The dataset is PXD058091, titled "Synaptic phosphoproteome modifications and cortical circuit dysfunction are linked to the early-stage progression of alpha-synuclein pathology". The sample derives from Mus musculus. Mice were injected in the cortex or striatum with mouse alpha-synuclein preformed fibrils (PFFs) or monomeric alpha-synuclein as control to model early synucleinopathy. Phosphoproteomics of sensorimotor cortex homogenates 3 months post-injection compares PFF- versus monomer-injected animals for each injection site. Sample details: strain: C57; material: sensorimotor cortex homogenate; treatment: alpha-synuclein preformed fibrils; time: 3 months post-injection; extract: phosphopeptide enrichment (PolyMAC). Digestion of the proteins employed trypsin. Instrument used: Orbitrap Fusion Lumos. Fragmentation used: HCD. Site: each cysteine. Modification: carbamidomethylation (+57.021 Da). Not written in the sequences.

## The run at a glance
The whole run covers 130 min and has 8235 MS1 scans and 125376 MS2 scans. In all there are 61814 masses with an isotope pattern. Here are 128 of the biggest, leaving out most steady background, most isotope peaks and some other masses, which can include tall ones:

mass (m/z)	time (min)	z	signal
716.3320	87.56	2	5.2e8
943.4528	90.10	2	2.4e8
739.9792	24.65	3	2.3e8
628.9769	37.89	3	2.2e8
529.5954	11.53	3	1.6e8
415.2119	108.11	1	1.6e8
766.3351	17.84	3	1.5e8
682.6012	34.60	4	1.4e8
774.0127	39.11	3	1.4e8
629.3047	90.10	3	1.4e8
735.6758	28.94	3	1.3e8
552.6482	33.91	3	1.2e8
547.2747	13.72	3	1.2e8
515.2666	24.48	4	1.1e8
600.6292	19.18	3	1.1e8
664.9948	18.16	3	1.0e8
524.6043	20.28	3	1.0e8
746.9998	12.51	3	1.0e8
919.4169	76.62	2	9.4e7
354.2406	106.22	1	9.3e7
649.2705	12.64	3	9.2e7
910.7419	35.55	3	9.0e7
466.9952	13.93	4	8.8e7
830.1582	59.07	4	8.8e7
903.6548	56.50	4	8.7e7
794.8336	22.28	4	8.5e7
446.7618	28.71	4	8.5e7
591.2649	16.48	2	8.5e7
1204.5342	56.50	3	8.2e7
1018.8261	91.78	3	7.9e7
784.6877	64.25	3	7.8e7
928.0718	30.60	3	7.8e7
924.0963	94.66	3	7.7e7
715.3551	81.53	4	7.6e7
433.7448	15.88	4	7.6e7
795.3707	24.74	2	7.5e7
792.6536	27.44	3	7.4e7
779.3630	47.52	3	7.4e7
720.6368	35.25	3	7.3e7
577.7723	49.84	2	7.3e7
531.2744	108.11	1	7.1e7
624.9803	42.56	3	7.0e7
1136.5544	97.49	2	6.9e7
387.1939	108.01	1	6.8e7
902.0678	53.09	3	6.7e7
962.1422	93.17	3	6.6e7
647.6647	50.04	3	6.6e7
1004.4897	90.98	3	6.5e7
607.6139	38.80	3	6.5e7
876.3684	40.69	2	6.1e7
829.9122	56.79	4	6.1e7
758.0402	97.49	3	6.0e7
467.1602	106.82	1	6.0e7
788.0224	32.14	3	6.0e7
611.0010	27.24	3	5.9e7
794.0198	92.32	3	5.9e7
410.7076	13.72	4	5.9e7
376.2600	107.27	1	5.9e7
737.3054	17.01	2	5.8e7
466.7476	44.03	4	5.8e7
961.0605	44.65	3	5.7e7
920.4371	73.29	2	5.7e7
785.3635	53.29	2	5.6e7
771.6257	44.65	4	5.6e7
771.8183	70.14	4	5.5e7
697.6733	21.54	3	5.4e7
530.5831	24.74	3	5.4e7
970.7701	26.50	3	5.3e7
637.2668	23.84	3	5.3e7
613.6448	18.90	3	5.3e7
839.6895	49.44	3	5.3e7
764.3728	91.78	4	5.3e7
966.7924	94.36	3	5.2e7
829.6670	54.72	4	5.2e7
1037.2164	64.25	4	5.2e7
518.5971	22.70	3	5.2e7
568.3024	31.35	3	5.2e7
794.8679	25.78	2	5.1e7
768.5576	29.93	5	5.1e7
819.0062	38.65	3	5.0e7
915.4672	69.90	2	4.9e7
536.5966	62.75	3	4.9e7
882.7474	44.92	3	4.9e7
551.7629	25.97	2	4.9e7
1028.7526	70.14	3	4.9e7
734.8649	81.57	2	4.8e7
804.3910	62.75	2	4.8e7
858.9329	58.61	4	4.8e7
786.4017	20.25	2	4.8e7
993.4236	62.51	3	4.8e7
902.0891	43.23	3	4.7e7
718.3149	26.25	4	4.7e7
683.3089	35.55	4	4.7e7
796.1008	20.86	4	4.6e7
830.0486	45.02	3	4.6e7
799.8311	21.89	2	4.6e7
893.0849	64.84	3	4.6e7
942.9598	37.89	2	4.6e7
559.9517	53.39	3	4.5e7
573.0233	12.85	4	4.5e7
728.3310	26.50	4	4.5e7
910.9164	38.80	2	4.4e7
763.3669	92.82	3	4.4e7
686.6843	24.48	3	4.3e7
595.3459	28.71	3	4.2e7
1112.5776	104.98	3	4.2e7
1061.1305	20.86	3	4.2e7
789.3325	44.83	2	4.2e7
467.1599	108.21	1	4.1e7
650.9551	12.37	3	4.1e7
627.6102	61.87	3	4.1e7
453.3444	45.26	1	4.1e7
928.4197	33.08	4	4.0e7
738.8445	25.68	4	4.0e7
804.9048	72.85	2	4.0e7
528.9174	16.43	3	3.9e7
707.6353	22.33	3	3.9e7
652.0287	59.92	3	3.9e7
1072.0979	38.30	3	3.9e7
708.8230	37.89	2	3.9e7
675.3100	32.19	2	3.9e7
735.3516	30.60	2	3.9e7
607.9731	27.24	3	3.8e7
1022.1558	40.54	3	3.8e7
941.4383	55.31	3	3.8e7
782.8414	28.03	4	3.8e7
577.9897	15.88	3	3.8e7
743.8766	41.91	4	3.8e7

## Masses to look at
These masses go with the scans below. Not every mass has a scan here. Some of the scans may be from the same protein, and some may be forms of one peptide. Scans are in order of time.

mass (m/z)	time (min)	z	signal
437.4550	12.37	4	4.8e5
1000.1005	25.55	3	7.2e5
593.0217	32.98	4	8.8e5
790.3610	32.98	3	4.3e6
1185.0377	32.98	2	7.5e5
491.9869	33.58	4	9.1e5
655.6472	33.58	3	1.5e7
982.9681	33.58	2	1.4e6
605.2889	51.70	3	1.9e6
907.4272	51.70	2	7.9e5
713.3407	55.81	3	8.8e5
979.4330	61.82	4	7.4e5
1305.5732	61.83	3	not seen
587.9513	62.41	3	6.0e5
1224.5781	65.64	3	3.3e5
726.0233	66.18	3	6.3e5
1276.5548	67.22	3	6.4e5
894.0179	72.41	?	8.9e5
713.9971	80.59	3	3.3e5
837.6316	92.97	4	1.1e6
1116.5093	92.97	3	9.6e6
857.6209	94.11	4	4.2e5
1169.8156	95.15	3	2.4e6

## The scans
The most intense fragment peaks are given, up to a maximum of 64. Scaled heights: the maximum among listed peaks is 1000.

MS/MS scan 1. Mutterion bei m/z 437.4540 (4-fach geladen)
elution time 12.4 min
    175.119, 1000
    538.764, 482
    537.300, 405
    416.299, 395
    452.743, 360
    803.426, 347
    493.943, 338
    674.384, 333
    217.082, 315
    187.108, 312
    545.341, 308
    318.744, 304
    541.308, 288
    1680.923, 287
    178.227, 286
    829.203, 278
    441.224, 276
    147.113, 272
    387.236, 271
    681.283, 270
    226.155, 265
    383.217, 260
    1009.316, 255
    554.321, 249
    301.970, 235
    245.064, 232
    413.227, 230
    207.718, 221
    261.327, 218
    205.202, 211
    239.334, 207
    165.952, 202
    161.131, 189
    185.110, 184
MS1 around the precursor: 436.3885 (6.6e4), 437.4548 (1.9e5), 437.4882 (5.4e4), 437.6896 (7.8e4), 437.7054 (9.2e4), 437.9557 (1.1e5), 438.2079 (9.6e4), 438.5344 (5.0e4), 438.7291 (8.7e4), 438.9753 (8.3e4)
Best candidate: KHNMCGDTEEEKIR
Confidence: firm, 99%
Ion assignments:
- y(1)+, 175.119
- y(3)+, 416.299
- y(4)+, 545.341
- y(5)+, 674.384
- y(6)+, 803.426
- y(7)++, 452.743
- y(9)++, 538.764

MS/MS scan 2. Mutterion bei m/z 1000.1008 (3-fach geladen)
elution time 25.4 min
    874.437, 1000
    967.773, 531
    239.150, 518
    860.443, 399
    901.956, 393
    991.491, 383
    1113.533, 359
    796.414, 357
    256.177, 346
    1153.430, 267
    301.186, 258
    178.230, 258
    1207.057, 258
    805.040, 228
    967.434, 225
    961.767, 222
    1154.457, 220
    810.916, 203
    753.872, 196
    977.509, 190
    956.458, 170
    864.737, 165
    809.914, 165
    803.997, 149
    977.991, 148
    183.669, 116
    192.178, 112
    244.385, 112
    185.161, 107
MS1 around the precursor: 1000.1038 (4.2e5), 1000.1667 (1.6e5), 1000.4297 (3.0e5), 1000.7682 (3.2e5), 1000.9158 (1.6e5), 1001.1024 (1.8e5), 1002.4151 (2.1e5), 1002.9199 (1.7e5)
Best candidate: VRPPQEEQEREQLQPHEN(deam)GEGNS(ph)ET
Confidence: tentative, 55%
Competing matches: something unlisted, tentative, 45%
Ion assignments:
- b(2)+, 256.177
- b(12)++, 753.872
- b(14)++, 874.437
- b(16)++, 991.491
- b(18)++, 1113.533
- y(11)-H3PO4+, 1153.430
- b(2)-NH3+, 239.150
- precursor-H3PO4+++, 967.434
- precursor-H3PO4+++ isotope, 967.773

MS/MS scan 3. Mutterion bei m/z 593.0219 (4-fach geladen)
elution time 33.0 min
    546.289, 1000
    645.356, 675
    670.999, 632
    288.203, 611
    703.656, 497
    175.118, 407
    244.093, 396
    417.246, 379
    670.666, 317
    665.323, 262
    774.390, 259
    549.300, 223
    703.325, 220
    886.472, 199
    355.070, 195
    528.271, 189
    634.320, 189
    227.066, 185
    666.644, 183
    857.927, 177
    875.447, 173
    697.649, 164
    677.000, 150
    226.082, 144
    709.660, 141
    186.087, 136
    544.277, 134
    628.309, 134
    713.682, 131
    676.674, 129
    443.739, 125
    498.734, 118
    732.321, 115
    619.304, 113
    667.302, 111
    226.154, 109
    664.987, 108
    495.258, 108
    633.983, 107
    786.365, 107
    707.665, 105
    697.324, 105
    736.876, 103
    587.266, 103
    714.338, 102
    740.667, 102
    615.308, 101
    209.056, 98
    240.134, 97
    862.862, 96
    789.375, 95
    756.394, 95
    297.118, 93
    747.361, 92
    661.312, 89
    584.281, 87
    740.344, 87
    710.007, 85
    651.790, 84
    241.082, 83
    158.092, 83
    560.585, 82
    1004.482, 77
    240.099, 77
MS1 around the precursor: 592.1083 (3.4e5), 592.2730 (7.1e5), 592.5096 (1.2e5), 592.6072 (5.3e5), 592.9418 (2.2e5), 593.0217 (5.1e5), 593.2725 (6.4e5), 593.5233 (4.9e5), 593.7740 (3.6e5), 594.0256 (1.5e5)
Best candidate: DQQGQELKRDS(ph)ETEVEELR
Confidence: firm, 99%
Ion assignments:
- y(1)+, 175.118
- y(2)+, 288.203
- y(3)+, 417.246
- y(4)+, 546.289
- y(5)+, 645.356
- y(7)+, 875.447
- y(8)+, 1004.482
- y(16)+++, 666.644
- b(2)+, 244.093
- b(14)++, 862.862
- b(18)+++, 732.321
- y(1)-NH3+, 158.092
- y(6)-H2O+, 756.394
- y(12)-H3PO4++, 736.876
- y(14)-H3PO4++, 857.927
- b(2)-H2O+, 226.082
- b(2)-NH3+, 227.066
- int QG, 186.087

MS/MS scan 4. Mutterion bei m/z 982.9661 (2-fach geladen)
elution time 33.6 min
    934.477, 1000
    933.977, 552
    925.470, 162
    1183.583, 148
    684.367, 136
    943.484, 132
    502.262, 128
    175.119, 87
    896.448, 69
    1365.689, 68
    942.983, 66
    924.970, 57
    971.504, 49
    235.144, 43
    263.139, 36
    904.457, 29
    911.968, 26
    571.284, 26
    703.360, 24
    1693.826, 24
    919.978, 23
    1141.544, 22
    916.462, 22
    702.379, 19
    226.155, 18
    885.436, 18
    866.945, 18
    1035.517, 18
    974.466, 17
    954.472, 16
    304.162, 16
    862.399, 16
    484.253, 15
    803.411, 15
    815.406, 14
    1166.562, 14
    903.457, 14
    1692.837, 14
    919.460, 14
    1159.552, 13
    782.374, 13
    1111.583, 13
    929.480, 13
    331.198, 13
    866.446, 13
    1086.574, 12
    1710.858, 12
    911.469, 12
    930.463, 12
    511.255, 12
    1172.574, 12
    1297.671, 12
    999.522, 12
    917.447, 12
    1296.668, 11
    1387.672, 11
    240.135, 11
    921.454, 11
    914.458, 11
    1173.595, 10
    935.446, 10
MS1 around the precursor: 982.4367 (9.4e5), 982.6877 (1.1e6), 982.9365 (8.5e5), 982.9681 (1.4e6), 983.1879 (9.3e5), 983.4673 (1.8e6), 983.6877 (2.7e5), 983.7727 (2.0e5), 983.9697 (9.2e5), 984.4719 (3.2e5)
Best candidate: YVLSSQHRPDIS(ph)PTER
Confidence: firm, 99%
Ion assignments:
- y(1)+, 175.119
- y(2)+, 304.162
- y(4)+, 502.262
- b(2)+, 263.139
- b(7)+, 815.406
- b(8)+, 971.504
- b(10)+, 1183.583
- b(11)+, 1296.668
- y(4)-H2O+, 484.253
- y(5)-H3PO4+, 571.284
- y(6)-H3PO4+, 684.367
- y(8)-H3PO4+, 896.448
- b(8)-NH3+, 954.472
- b(10)-NH3+, 1166.562
- b(12)-H3PO4+, 1365.689
- b(15)-H3PO4+, 1692.837
- a(2)+, 235.144
- precursor-H3PO4++, 933.977
- precursor-H3PO4++ isotope, 934.477
- b(11)+ isotope, 1297.671
- b(15)-H3PO4+ isotope, 1693.826

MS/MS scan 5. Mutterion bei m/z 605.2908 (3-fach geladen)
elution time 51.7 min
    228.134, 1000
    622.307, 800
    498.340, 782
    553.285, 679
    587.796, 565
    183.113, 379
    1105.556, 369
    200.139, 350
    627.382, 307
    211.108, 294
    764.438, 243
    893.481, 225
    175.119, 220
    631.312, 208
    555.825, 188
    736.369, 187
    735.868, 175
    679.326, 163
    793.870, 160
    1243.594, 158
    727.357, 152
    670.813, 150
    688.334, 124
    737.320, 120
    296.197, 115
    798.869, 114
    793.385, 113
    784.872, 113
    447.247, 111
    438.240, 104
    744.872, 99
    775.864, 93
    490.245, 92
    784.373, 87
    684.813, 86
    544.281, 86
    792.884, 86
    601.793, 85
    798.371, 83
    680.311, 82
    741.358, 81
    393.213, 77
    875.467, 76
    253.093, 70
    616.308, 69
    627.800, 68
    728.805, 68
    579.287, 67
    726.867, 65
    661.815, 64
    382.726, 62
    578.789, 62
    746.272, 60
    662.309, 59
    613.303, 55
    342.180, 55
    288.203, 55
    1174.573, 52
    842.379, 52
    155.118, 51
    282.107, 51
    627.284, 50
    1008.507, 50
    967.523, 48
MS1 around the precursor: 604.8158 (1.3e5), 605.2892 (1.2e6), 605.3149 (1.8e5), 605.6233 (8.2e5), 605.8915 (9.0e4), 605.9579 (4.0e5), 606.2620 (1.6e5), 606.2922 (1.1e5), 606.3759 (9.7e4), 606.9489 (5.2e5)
Best candidate: LNINSS(ph)PDEHEPLLR
Confidence: firm, 98%
Ion assignments:
- y(1)+, 175.119
- y(2)+, 288.203
- y(4)+, 498.340
- y(5)+, 627.382
- y(6)+, 764.438
- y(6)++, 382.726
- y(7)+, 893.481
- y(7)++, 447.247
- y(8)+, 1008.507
- y(9)+, 1105.556
- y(9)++, 553.285
- y(11)++, 680.311
- y(12)++, 737.320
- y(13)++, 793.870
- b(2)+, 228.134
- y(7)-H2O+, 875.467
- y(9)-H2O++, 544.281
- y(10)-H3PO4+, 1174.573
- y(10)-H3PO4++, 587.796
- y(11)-H3PO4++, 631.312
- y(12)-H3PO4++, 688.334
- y(12)-NH3++, 728.805
- y(13)-H3PO4++, 744.872
- y(13)-H2O++, 784.872
- y(14)-NH3++, 842.379
- b(2)-NH3+, 211.108
- b(4)-NH3+, 438.240
- a(2)+, 200.139
- int NIN, 342.180

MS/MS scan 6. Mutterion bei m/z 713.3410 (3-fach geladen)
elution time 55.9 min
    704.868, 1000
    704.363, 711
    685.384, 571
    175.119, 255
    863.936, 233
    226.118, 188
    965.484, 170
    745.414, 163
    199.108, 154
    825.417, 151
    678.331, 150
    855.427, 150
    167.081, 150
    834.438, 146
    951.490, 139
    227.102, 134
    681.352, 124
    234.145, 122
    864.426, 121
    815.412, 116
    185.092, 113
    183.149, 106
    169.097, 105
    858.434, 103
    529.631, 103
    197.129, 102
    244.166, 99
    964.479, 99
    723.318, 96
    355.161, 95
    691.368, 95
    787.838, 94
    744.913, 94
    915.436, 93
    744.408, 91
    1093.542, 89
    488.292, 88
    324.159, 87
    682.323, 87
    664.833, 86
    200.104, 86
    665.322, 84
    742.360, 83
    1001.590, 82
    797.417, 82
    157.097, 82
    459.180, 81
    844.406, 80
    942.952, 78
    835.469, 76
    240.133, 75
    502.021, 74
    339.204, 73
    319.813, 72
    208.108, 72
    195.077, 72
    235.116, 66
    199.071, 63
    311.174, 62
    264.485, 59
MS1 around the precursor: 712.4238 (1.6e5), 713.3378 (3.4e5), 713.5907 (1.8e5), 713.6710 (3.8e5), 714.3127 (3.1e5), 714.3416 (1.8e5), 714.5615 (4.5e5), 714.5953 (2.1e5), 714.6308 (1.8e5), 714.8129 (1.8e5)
Best candidate: no confident match

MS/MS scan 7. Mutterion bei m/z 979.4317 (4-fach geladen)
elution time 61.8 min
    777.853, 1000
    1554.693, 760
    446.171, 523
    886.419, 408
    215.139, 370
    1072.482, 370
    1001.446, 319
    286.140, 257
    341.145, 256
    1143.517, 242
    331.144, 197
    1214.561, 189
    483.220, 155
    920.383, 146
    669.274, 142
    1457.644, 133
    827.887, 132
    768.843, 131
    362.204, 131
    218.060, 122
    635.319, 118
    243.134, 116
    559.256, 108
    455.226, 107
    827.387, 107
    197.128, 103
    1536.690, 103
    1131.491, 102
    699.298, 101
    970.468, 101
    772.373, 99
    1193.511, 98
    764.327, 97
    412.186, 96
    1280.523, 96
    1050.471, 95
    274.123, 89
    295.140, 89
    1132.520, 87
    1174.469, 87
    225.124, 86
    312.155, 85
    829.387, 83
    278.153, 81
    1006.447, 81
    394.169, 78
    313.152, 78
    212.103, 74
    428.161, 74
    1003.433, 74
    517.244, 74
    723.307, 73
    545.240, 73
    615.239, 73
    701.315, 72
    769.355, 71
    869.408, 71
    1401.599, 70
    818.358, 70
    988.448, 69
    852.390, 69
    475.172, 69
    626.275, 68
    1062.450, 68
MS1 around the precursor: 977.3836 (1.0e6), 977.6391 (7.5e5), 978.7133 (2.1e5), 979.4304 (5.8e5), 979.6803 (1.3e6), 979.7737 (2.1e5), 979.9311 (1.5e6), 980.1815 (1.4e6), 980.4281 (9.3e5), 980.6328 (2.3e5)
Best candidate: ELSSGQDVAHS(ph)PQESALCGLDVPGGEAAADGGHCLSQK
Confidence: tentative, 40%
Competing matches: ELS(ph)SGQDVAHSPQESALCGLDVPGGEAAADGGHCLSQK, speculative, 25%; ELSSGQDVAHSPQES(ph)ALCGLDVPGGEAAADGGHCLSQK, speculative, 15%; ELSS(ph)GQDVAHSPQESALCGLDVPGGEAAADGGHCLSQK, speculative, 10%
Too few site-determining ions to place the modification firmly.
Ion assignments for the first candidate:
- y(3)+, 362.204
- y(5)+, 635.319
- y(6)+, 772.373
- y(8)+, 886.419
- y(9)+, 1001.446
- y(10)+, 1072.482
- y(11)+, 1143.517
- y(12)+, 1214.561
- y(15)+, 1457.644
- y(16)+, 1554.693
- y(16)++, 777.853
- y(17)++, 827.387
- b(2)+, 243.134
- y(16)-H2O+, 1536.690
- y(16)-H2O++, 768.843
- b(2)-H2O+, 225.124
- b(3)-H2O+, 312.155
- b(7)-H2O+, 699.298
- b(9)-H2O+, 869.408
- b(10)-H2O+, 1006.447
- a(2)+, 215.139
- int VP, 197.128
- int PGG, 212.103
- int CG, 218.060
- int LC, 274.123
- int DVA, 286.140
- int LCG, 331.144
- int PGGE, 341.145
- int PGGEA, 412.186
- int CGLD, 446.171
- int VAHS(ph), 475.172
- int PGGEAA, 483.220
- y(17)++ isotope, 827.887

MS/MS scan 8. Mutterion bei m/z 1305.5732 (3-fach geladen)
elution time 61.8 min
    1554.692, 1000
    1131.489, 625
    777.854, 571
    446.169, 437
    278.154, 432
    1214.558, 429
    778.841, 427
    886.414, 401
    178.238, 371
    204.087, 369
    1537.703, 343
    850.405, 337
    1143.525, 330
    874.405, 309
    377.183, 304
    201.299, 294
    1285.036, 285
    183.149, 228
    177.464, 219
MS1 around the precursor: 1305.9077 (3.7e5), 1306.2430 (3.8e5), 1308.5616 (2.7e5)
Best candidate: ELSSGQDVAHS(ph)PQESALCGLDVPGGEAAADGGHCLSQK
Confidence: speculative, 35%
Competing matches: ELSS(ph)GQDVAHSPQESALCGLDVPGGEAAADGGHCLSQK, speculative, 10%; ELSSGQDVAHSPQES(ph)ALCGLDVPGGEAAADGGHCLSQK, speculative, 5%; ELS(ph)SGQDVAHSPQESALCGLDVPGGEAAADGGHCLSQK, speculative, 5%; something unlisted, tentative, 45%
Too few site-determining ions to place the modification firmly.
Ion assignments for the first candidate:
- y(8)+, 886.414
- y(11)+, 1143.525
- y(12)+, 1214.558
- y(16)+, 1554.692
- y(16)++, 777.854
- b(21)++, 1131.489
- int CGLD, 446.169

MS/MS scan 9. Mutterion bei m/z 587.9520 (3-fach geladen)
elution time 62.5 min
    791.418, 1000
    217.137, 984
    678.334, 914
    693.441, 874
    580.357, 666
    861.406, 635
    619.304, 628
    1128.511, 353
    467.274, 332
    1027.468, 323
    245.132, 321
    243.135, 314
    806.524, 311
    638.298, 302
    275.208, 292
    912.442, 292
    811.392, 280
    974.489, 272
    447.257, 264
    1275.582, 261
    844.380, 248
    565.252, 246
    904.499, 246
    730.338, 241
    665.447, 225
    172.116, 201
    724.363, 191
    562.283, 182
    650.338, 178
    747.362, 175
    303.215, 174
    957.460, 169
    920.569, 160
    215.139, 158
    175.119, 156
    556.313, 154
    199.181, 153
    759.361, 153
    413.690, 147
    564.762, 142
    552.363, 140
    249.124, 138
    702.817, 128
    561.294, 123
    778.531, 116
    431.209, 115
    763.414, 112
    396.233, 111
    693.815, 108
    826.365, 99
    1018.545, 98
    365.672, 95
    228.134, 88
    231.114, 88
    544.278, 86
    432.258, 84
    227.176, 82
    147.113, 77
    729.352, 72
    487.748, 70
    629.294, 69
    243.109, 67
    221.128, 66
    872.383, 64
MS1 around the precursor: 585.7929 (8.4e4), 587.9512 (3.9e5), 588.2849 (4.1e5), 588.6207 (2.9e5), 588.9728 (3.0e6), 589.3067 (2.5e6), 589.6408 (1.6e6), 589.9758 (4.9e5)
Best candidate: MLLEFTDTSYEEKR
Confidence: firm, 99%
Ion assignments:
- y(1)+, 175.119
- y(2)+, 303.215
- y(3)+, 432.258
- y(4)+, 561.294
- y(5)+, 724.363
- y(6)+, 811.392
- y(7)+, 912.442
- y(8)+, 1027.468
- y(9)+, 1128.511
- y(9)++, 564.762
- y(10)+, 1275.582
- y(10)++, 638.298
- y(11)++, 702.817
- y(12)++, 759.361
- b(2)+, 245.132
- y(4)-NH3+, 544.278
- y(10)-H2O++, 629.294
- y(11)-H2O++, 693.815
- a(2)+, 217.137

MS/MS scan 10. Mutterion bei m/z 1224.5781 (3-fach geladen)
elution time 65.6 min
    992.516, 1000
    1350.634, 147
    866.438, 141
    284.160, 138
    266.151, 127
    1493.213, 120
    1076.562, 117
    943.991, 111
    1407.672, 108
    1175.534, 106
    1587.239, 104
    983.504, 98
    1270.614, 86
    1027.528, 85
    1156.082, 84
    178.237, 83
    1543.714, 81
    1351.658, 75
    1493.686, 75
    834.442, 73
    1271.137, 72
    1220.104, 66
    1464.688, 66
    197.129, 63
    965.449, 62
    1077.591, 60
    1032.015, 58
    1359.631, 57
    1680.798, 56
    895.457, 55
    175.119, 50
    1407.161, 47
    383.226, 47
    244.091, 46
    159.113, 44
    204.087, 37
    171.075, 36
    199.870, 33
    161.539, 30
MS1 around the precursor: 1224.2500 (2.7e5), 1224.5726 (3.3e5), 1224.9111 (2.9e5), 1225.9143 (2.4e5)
Best candidate: ITSVSTGNLCTEEQS(ph)PPPRPEAYPIPTQTYTR selected as M+1
Confidence: good, 85%
Competing matches: something unlisted, speculative, 15%
Ion assignments:
- y(1)+, 175.119
- y(7)+, 866.438
- y(9)+, 1076.562
- y(15)++, 895.457
- y(16)++, 943.991
- y(17)++, 992.516
- y(17)-H2O++, 983.504
- y(21)-H3PO4++, 1220.104
- y(22)-H3PO4++, 1270.614
- y(23)-H3PO4++, 1350.634
- y(24)-H3PO4++, 1407.161
- b(2)-H2O+, 197.129
- b(3)-H2O+, 284.160
- b(4)-H2O+, 383.226
- b(27)-NH3++, 1493.686
- y(24)-H3PO4++ isotope, 1407.672

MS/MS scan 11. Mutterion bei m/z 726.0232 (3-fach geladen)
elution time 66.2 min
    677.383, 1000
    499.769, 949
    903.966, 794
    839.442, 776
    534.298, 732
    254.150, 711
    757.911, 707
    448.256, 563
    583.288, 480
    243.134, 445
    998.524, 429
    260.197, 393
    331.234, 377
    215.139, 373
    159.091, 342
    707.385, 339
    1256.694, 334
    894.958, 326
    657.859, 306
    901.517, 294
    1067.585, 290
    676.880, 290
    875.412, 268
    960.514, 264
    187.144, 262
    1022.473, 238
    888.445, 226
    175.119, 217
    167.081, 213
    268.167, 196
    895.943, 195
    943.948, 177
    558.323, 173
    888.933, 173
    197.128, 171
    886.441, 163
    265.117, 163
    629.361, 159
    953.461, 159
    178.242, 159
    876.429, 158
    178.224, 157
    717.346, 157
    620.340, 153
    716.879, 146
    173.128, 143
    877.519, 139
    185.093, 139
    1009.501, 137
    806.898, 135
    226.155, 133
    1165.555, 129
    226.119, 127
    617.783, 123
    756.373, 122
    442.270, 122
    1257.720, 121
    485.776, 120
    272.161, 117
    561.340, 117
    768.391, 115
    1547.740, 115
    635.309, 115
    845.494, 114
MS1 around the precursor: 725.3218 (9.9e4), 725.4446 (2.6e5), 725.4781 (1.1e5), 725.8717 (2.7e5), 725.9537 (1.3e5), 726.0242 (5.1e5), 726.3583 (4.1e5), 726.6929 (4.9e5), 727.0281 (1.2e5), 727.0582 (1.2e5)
Best candidate: GTIEYTVES(ph)RDSLNSIALK
Confidence: tentative, 50%
Competing matches: GTIEYTVESRDS(ph)LNSIALK, speculative, 35%; GTIEYTVESRDSLNS(ph)IALK, speculative, 15%
Too few site-determining ions to place the modification firmly.
Ion assignments for the first candidate:
- y(2)+, 260.197
- y(3)+, 331.234
- y(8)+, 845.494
- y(13)++, 756.373
- y(14)++, 806.898
- y(15)++, 888.445
- y(17)++, 1009.501
- b(3)+, 272.161
- y(12)-H3PO4++, 657.859
- y(13)-H3PO4++, 707.385
- y(14)-H3PO4++, 757.911
- y(15)-H3PO4++, 839.442
- y(16)-H3PO4++, 903.966
- y(16)-H2O++, 943.948
- y(17)-H3PO4++, 960.514
- b(3)-H2O+, 254.150
- b(8)-H2O+, 875.412
- b(13)-H3PO4++, 717.346
- b(14)-H3PO4+, 1547.740

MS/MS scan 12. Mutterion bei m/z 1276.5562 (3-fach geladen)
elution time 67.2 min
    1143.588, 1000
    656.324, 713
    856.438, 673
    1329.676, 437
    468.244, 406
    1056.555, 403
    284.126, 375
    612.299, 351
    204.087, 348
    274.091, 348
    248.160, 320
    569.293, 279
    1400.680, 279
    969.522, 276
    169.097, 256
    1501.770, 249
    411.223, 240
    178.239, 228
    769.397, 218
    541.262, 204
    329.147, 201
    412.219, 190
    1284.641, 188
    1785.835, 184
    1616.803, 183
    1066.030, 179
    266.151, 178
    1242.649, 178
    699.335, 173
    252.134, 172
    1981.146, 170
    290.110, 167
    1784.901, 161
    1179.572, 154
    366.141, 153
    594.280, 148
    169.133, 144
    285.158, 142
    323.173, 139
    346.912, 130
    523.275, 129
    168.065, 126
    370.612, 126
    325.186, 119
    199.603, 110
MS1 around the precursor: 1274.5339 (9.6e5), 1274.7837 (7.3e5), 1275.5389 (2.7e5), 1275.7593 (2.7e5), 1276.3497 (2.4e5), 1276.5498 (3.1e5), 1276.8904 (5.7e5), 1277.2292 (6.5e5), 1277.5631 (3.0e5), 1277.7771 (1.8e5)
Best candidate: SPVQEASSATDTDTNS(ph)QEDPADTASVSSLSLSTGYTK
Confidence: speculative, 30%
Competing matches: SPVQEASSAT(ph)DTDTNSQEDPADTASVSSLSLSTGYTK, speculative, 20%; SPVQEASSATDT(ph)DTNSQEDPADTASVSSLSLSTGYTK, speculative, 15%; SPVQEASSATDTDT(ph)NSQEDPADTASVSSLSLSTGYTK, speculative, 15%; something unlisted, speculative, 20%
Too few site-determining ions to place the modification firmly.
Ion assignments for the first candidate:
- y(2)+, 248.160
- y(3)+, 411.223
- y(4)+, 468.244
- y(5)+, 569.293
- y(6)+, 656.324
- y(8)+, 856.438
- y(9)+, 969.522
- y(10)+, 1056.555
- y(11)+, 1143.588
- y(12)+, 1242.649
- y(13)+, 1329.676
- y(15)+, 1501.770
- y(16)+, 1616.803
- y(18)+, 1784.901
- b(4)+, 412.219
- b(5)+, 541.262
- b(6)+, 612.299
- b(7)+, 699.335
- b(3)-H2O+, 266.151
- b(6)-H2O+, 594.280
- int PA, 169.097
- int DPA, 284.126
- int PVQ, 325.186
- int QEA, 329.147

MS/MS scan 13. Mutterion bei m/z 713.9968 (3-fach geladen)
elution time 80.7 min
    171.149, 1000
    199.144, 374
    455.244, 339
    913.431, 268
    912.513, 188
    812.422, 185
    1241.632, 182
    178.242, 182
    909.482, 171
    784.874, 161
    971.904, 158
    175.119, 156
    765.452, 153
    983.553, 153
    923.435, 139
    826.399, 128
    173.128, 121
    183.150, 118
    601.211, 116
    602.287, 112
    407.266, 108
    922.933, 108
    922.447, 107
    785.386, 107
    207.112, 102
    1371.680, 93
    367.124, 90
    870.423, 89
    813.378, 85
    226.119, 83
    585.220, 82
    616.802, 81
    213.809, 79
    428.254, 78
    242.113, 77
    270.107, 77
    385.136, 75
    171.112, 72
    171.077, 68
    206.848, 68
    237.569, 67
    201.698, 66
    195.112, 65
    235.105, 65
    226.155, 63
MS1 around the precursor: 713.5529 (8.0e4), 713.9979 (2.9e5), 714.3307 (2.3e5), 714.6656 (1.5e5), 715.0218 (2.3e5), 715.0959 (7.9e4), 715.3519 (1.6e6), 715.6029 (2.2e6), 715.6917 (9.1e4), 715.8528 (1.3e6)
Best candidate: VVSSTS(ph)EEEEAFTEKFLK
Confidence: fair, 75%
Competing matches: VVSS(ph)TSEEEEAFTEKFLK, speculative, 5%; something unlisted, speculative, 20%
Too few site-determining ions to place the modification firmly.
Ion assignments for the first candidate:
- y(3)+, 407.266
- y(6)+, 765.452
- y(7)+, 912.513
- y(8)+, 983.553
- y(10)+, 1241.632
- b(2)+, 199.144
- y(13)-H3PO4++, 784.874
- y(16)-H3PO4++, 922.447
- a(2)+, 171.149

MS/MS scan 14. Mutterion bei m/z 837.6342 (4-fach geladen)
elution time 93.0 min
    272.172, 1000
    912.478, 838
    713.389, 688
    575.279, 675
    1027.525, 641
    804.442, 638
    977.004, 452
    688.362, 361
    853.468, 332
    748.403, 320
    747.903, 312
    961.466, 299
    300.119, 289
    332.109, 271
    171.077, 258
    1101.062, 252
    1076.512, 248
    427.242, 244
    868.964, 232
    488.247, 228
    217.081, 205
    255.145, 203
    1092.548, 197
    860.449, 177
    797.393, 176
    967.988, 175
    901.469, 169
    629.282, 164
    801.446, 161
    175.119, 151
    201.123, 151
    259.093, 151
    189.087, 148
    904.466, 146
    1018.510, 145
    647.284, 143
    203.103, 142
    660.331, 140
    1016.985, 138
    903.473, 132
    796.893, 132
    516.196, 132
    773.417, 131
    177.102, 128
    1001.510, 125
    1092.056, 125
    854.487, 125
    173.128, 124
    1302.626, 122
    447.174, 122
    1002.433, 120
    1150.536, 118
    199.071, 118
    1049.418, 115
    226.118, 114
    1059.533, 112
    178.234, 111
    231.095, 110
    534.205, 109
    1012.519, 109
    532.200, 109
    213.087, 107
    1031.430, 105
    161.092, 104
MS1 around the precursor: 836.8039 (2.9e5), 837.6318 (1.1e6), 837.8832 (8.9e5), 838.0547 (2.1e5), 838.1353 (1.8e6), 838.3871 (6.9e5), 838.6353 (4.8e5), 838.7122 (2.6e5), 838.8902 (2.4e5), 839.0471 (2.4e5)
Best candidate: STEESLSEDAFTESELS(ph)PIREELLSSEPR
Confidence: firm, 99%
Ion assignments:
- y(1)+, 175.119
- y(2)+, 272.172
- y(4)+, 488.247
- y(5)+, 575.279
- y(6)+, 688.362
- y(7)+, 801.446
- y(9)+, 1059.533
- y(12)++, 713.389
- y(13)++, 796.893
- y(16)++, 961.466
- y(18)++, 1076.512
- b(2)+, 189.087
- b(4)+, 447.174
- b(5)+, 534.205
- b(6)+, 647.284
- b(10)+, 1049.418
- y(2)-NH3+, 255.145
- y(8)-H2O+, 912.478
- y(13)-H3PO4++, 747.903
- y(14)-H3PO4++, 804.442
- y(15)-H3PO4++, 868.964
- y(17)-H3PO4++, 977.004
- y(17)-H2O++, 1016.985
- y(18)-H3PO4++, 1027.525
- y(19)-H3PO4++, 1101.062
- b(2)-H2O+, 171.077
- b(3)-H2O+, 300.119
- b(5)-H2O+, 516.196
- b(6)-H2O+, 629.282
- a(2)+, 161.092
- int SL-CO, 173.128
- int ES-H2O, 199.071
- int SL, 201.123
- int ES, 217.081
- int EE, 259.093
- int SED, 332.109
- y(13)-H3PO4++ isotope, 748.403
- y(13)++ isotope, 797.393

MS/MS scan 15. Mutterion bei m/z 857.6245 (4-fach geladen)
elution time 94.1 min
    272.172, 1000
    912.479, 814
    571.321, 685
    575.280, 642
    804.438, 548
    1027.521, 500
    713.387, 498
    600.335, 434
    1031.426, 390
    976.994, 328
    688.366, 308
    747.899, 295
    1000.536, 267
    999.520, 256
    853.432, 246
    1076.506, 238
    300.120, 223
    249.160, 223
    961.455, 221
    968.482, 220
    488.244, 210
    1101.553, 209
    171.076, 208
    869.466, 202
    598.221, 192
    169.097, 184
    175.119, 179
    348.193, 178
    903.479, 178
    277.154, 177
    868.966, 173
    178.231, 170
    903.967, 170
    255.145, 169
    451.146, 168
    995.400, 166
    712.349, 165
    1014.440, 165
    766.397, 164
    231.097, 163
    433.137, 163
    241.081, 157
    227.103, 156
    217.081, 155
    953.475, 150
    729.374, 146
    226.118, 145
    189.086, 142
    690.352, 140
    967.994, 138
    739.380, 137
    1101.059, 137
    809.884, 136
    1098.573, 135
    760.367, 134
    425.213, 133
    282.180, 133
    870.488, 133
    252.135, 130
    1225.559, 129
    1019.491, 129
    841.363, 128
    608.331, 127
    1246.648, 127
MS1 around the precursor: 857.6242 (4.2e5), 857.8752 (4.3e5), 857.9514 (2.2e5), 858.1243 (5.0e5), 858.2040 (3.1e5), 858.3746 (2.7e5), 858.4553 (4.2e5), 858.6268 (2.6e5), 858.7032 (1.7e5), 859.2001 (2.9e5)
Relative to scan 14, the neutral mass is about 79.96 Da heavier. Shared peaks include that scan's y(1)+, y(2)+, y(4)+, y(5)+, y(6)+, y(12)++, y(16)++ and y(18)++.
Best candidate: STEES(ph)LSEDAFTESELS(ph)PIREELLSSEPR
Confidence: tentative, 50%
Competing matches: STEESLS(ph)EDAFTESELS(ph)PIREELLSSEPR, speculative, 20%; S(ph)TEESLSEDAFTESELS(ph)PIREELLSSEPR, speculative, 15%; ST(ph)EESLSEDAFTESELS(ph)PIREELLSSEPR, speculative, 10%
Too few site-determining ions to place the modification firmly.
Ion assignments for the first candidate:
- y(1)+, 175.119
- y(2)+, 272.172
- y(4)+, 488.244
- y(5)+, 575.280
- y(6)+, 688.366
- y(10)++, 608.331
- y(12)++, 713.387
- y(14)++, 853.432
- y(16)++, 961.455
- y(18)++, 1076.506
- b(2)+, 189.086
- y(2)-NH3+, 255.145
- y(8)-H2O+, 912.479
- y(13)-H3PO4++, 747.899
- y(14)-H3PO4++, 804.438
- y(15)-H3PO4++, 868.966
- y(17)-H3PO4++, 976.994
- y(18)-H3PO4++, 1027.521
- y(19)-H3PO4++, 1101.059
- b(2)-H2O+, 171.076
- b(3)-H2O+, 300.120
- b(10)-H3PO4+, 1031.426
- int SE, 217.081
- int EP, 227.103
- int TE, 231.097
- y(15)-H3PO4++ isotope, 869.466
- y(19)-H3PO4++ isotope, 1101.553

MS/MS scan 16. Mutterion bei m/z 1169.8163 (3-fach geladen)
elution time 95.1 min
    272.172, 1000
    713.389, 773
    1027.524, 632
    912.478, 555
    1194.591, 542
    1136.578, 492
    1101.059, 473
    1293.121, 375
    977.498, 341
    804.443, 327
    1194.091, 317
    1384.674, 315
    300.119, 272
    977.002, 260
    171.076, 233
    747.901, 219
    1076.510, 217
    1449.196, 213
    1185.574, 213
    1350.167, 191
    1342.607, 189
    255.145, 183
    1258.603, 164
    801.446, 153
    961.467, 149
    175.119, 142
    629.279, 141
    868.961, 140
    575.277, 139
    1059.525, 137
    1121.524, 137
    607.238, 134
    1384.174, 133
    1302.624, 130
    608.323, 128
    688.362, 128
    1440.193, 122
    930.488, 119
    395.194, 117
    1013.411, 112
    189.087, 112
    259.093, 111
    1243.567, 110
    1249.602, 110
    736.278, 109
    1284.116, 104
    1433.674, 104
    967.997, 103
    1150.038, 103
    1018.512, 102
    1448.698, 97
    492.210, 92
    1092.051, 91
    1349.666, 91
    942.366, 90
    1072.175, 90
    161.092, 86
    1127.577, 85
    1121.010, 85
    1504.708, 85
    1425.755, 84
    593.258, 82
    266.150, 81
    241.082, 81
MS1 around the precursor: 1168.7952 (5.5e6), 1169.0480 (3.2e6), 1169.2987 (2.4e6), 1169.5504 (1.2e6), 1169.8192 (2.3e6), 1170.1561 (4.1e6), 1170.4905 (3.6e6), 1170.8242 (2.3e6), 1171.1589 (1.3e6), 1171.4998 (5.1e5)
Compared with scan 14, the neutral mass is about 159.92 Da heavier. Recurring here: scan 14's y(2)+, y(5)+, y(6)+, y(7)+, y(9)+, y(12)++, y(16)++ and y(18)++.
Best candidate: STEES(ph)LS(ph)EDAFTESELS(ph)PIREELLSSEPR
Confidence: fair, 70%
Competing matches: S(ph)TEESLS(ph)EDAFTESELS(ph)PIREELLSSEPR, speculative, 10%; ST(ph)EESLS(ph)EDAFTESELS(ph)PIREELLSSEPR, speculative, 10%
Too few site-determining ions to place the modification firmly.
Ion assignments for the first candidate:
- y(1)+, 175.119
- y(2)+, 272.172
- y(5)+, 575.277
- y(6)+, 688.362
- y(7)+, 801.446
- y(8)+, 930.488
- y(9)+, 1059.525
- y(10)++, 608.323
- y(12)+, 1425.755
- y(12)++, 713.389
- y(16)++, 961.467
- y(18)++, 1076.510
- y(19)++, 1150.038
- y(20)++, 1185.574
- b(2)+, 189.087
- y(2)-NH3+, 255.145
- y(8)-H2O+, 912.478
- y(13)-H3PO4++, 747.901
- y(14)-H3PO4++, 804.443
- y(15)-H3PO4++, 868.961
- y(17)-H3PO4++, 977.002
- y(18)-H3PO4++, 1027.524
- y(19)-H3PO4++, 1101.059
- y(20)-H3PO4++, 1136.578
- y(21)-H3PO4++, 1194.091
- y(22)-H3PO4++, 1258.603
- b(2)-H2O+, 171.076
- b(3)-H2O+, 300.119
- b(6)-H3PO4+, 629.279
- a(2)+, 161.092
- int EE-H2O, 241.082
- int EE, 259.093
- y(17)-H3PO4++ isotope, 977.498
- y(21)-H3PO4++ isotope, 1194.591

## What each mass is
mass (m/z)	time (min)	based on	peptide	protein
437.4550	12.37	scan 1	KHNMCGDTEEEKIR	Gstm5
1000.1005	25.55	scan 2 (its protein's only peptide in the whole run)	VRPPQEEQEREQLQPHEN(deam)GEGNS(ph)ET (uncertain)	Itgav, if the peptide is right (rests on one peptide)
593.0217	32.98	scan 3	DQQGQELKRDS(ph)ETEVEELR	Oxr1
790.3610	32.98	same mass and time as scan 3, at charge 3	DQQGQELKRDS(ph)ETEVEELR	Oxr1
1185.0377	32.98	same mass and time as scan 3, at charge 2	DQQGQELKRDS(ph)ETEVEELR	Oxr1
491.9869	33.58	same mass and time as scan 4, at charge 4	YVLSSQHRPDIS(ph)PTER	Afdn
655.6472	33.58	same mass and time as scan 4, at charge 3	YVLSSQHRPDIS(ph)PTER	Afdn
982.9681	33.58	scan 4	YVLSSQHRPDIS(ph)PTER	Afdn
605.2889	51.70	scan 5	LNINSS(ph)PDEHEPLLR	Bmpr2
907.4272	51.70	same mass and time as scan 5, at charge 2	LNINSS(ph)PDEHEPLLR	Bmpr2
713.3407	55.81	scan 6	no label	-
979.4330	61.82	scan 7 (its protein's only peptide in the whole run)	ELSSGQDVAHS(ph)PQESALCGLDVPGGEAAADGGHCLSQK (site uncertain)	Mettl16 (rests on one peptide)
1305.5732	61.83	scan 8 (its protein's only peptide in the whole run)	ELSSGQDVAHS(ph)PQESALCGLDVPGGEAAADGGHCLSQK (only a guess)	Mettl16, if the peptide is right (rests on one peptide)
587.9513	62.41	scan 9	MLLEFTDTSYEEKR	Gstm5
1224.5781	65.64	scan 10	ITSVSTGNLCTEEQS(ph)PPPRPEAYPIPTQTYTR selected as M+1	Afdn
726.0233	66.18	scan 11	GTIEYTVES(ph)RDSLNSIALK (site uncertain)	Oxr1
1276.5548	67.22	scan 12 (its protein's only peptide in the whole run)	SPVQEASSATDTDTNS(ph)QEDPADTASVSSLSLSTGYTK (site uncertain)	Fam91a1 (rests on one peptide)
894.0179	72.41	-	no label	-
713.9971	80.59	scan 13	VVSSTS(ph)EEEEAFTEKFLK (uncertain)	Oxr1, if the peptide is right
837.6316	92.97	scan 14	STEESLSEDAFTESELS(ph)PIREELLSSEPR	Oxr1
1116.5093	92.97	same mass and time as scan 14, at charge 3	STEESLSEDAFTESELS(ph)PIREELLSSEPR	Oxr1
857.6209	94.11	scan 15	STEES(ph)LSEDAFTESELS(ph)PIREELLSSEPR (site uncertain)	Oxr1
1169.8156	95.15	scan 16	STEES(ph)LS(ph)EDAFTESELS(ph)PIREELLSSEPR (site uncertain)	Oxr1

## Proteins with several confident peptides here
- Scans 1 and 9: 2 peptides of Glutathione S-transferase Mu 5 (Gstm5, P48774). These scans cover residues 22-35 and 86-99 of its 224 residues.
- Scans 3, 11, 14, 15 and 16: 3 peptides of Oxidation resistance protein 1 (Oxr1, Q4KMM3). These scans cover residues 96-114, 330-358 and 478-496 of its 866 residues. Scan 13 may belong here too.
- Scans 4 and 10: 2 peptides of Afadin (Afdn, Q9QZQ1). These scans cover residues 644-659 and 1197-1228 of its 1820 residues.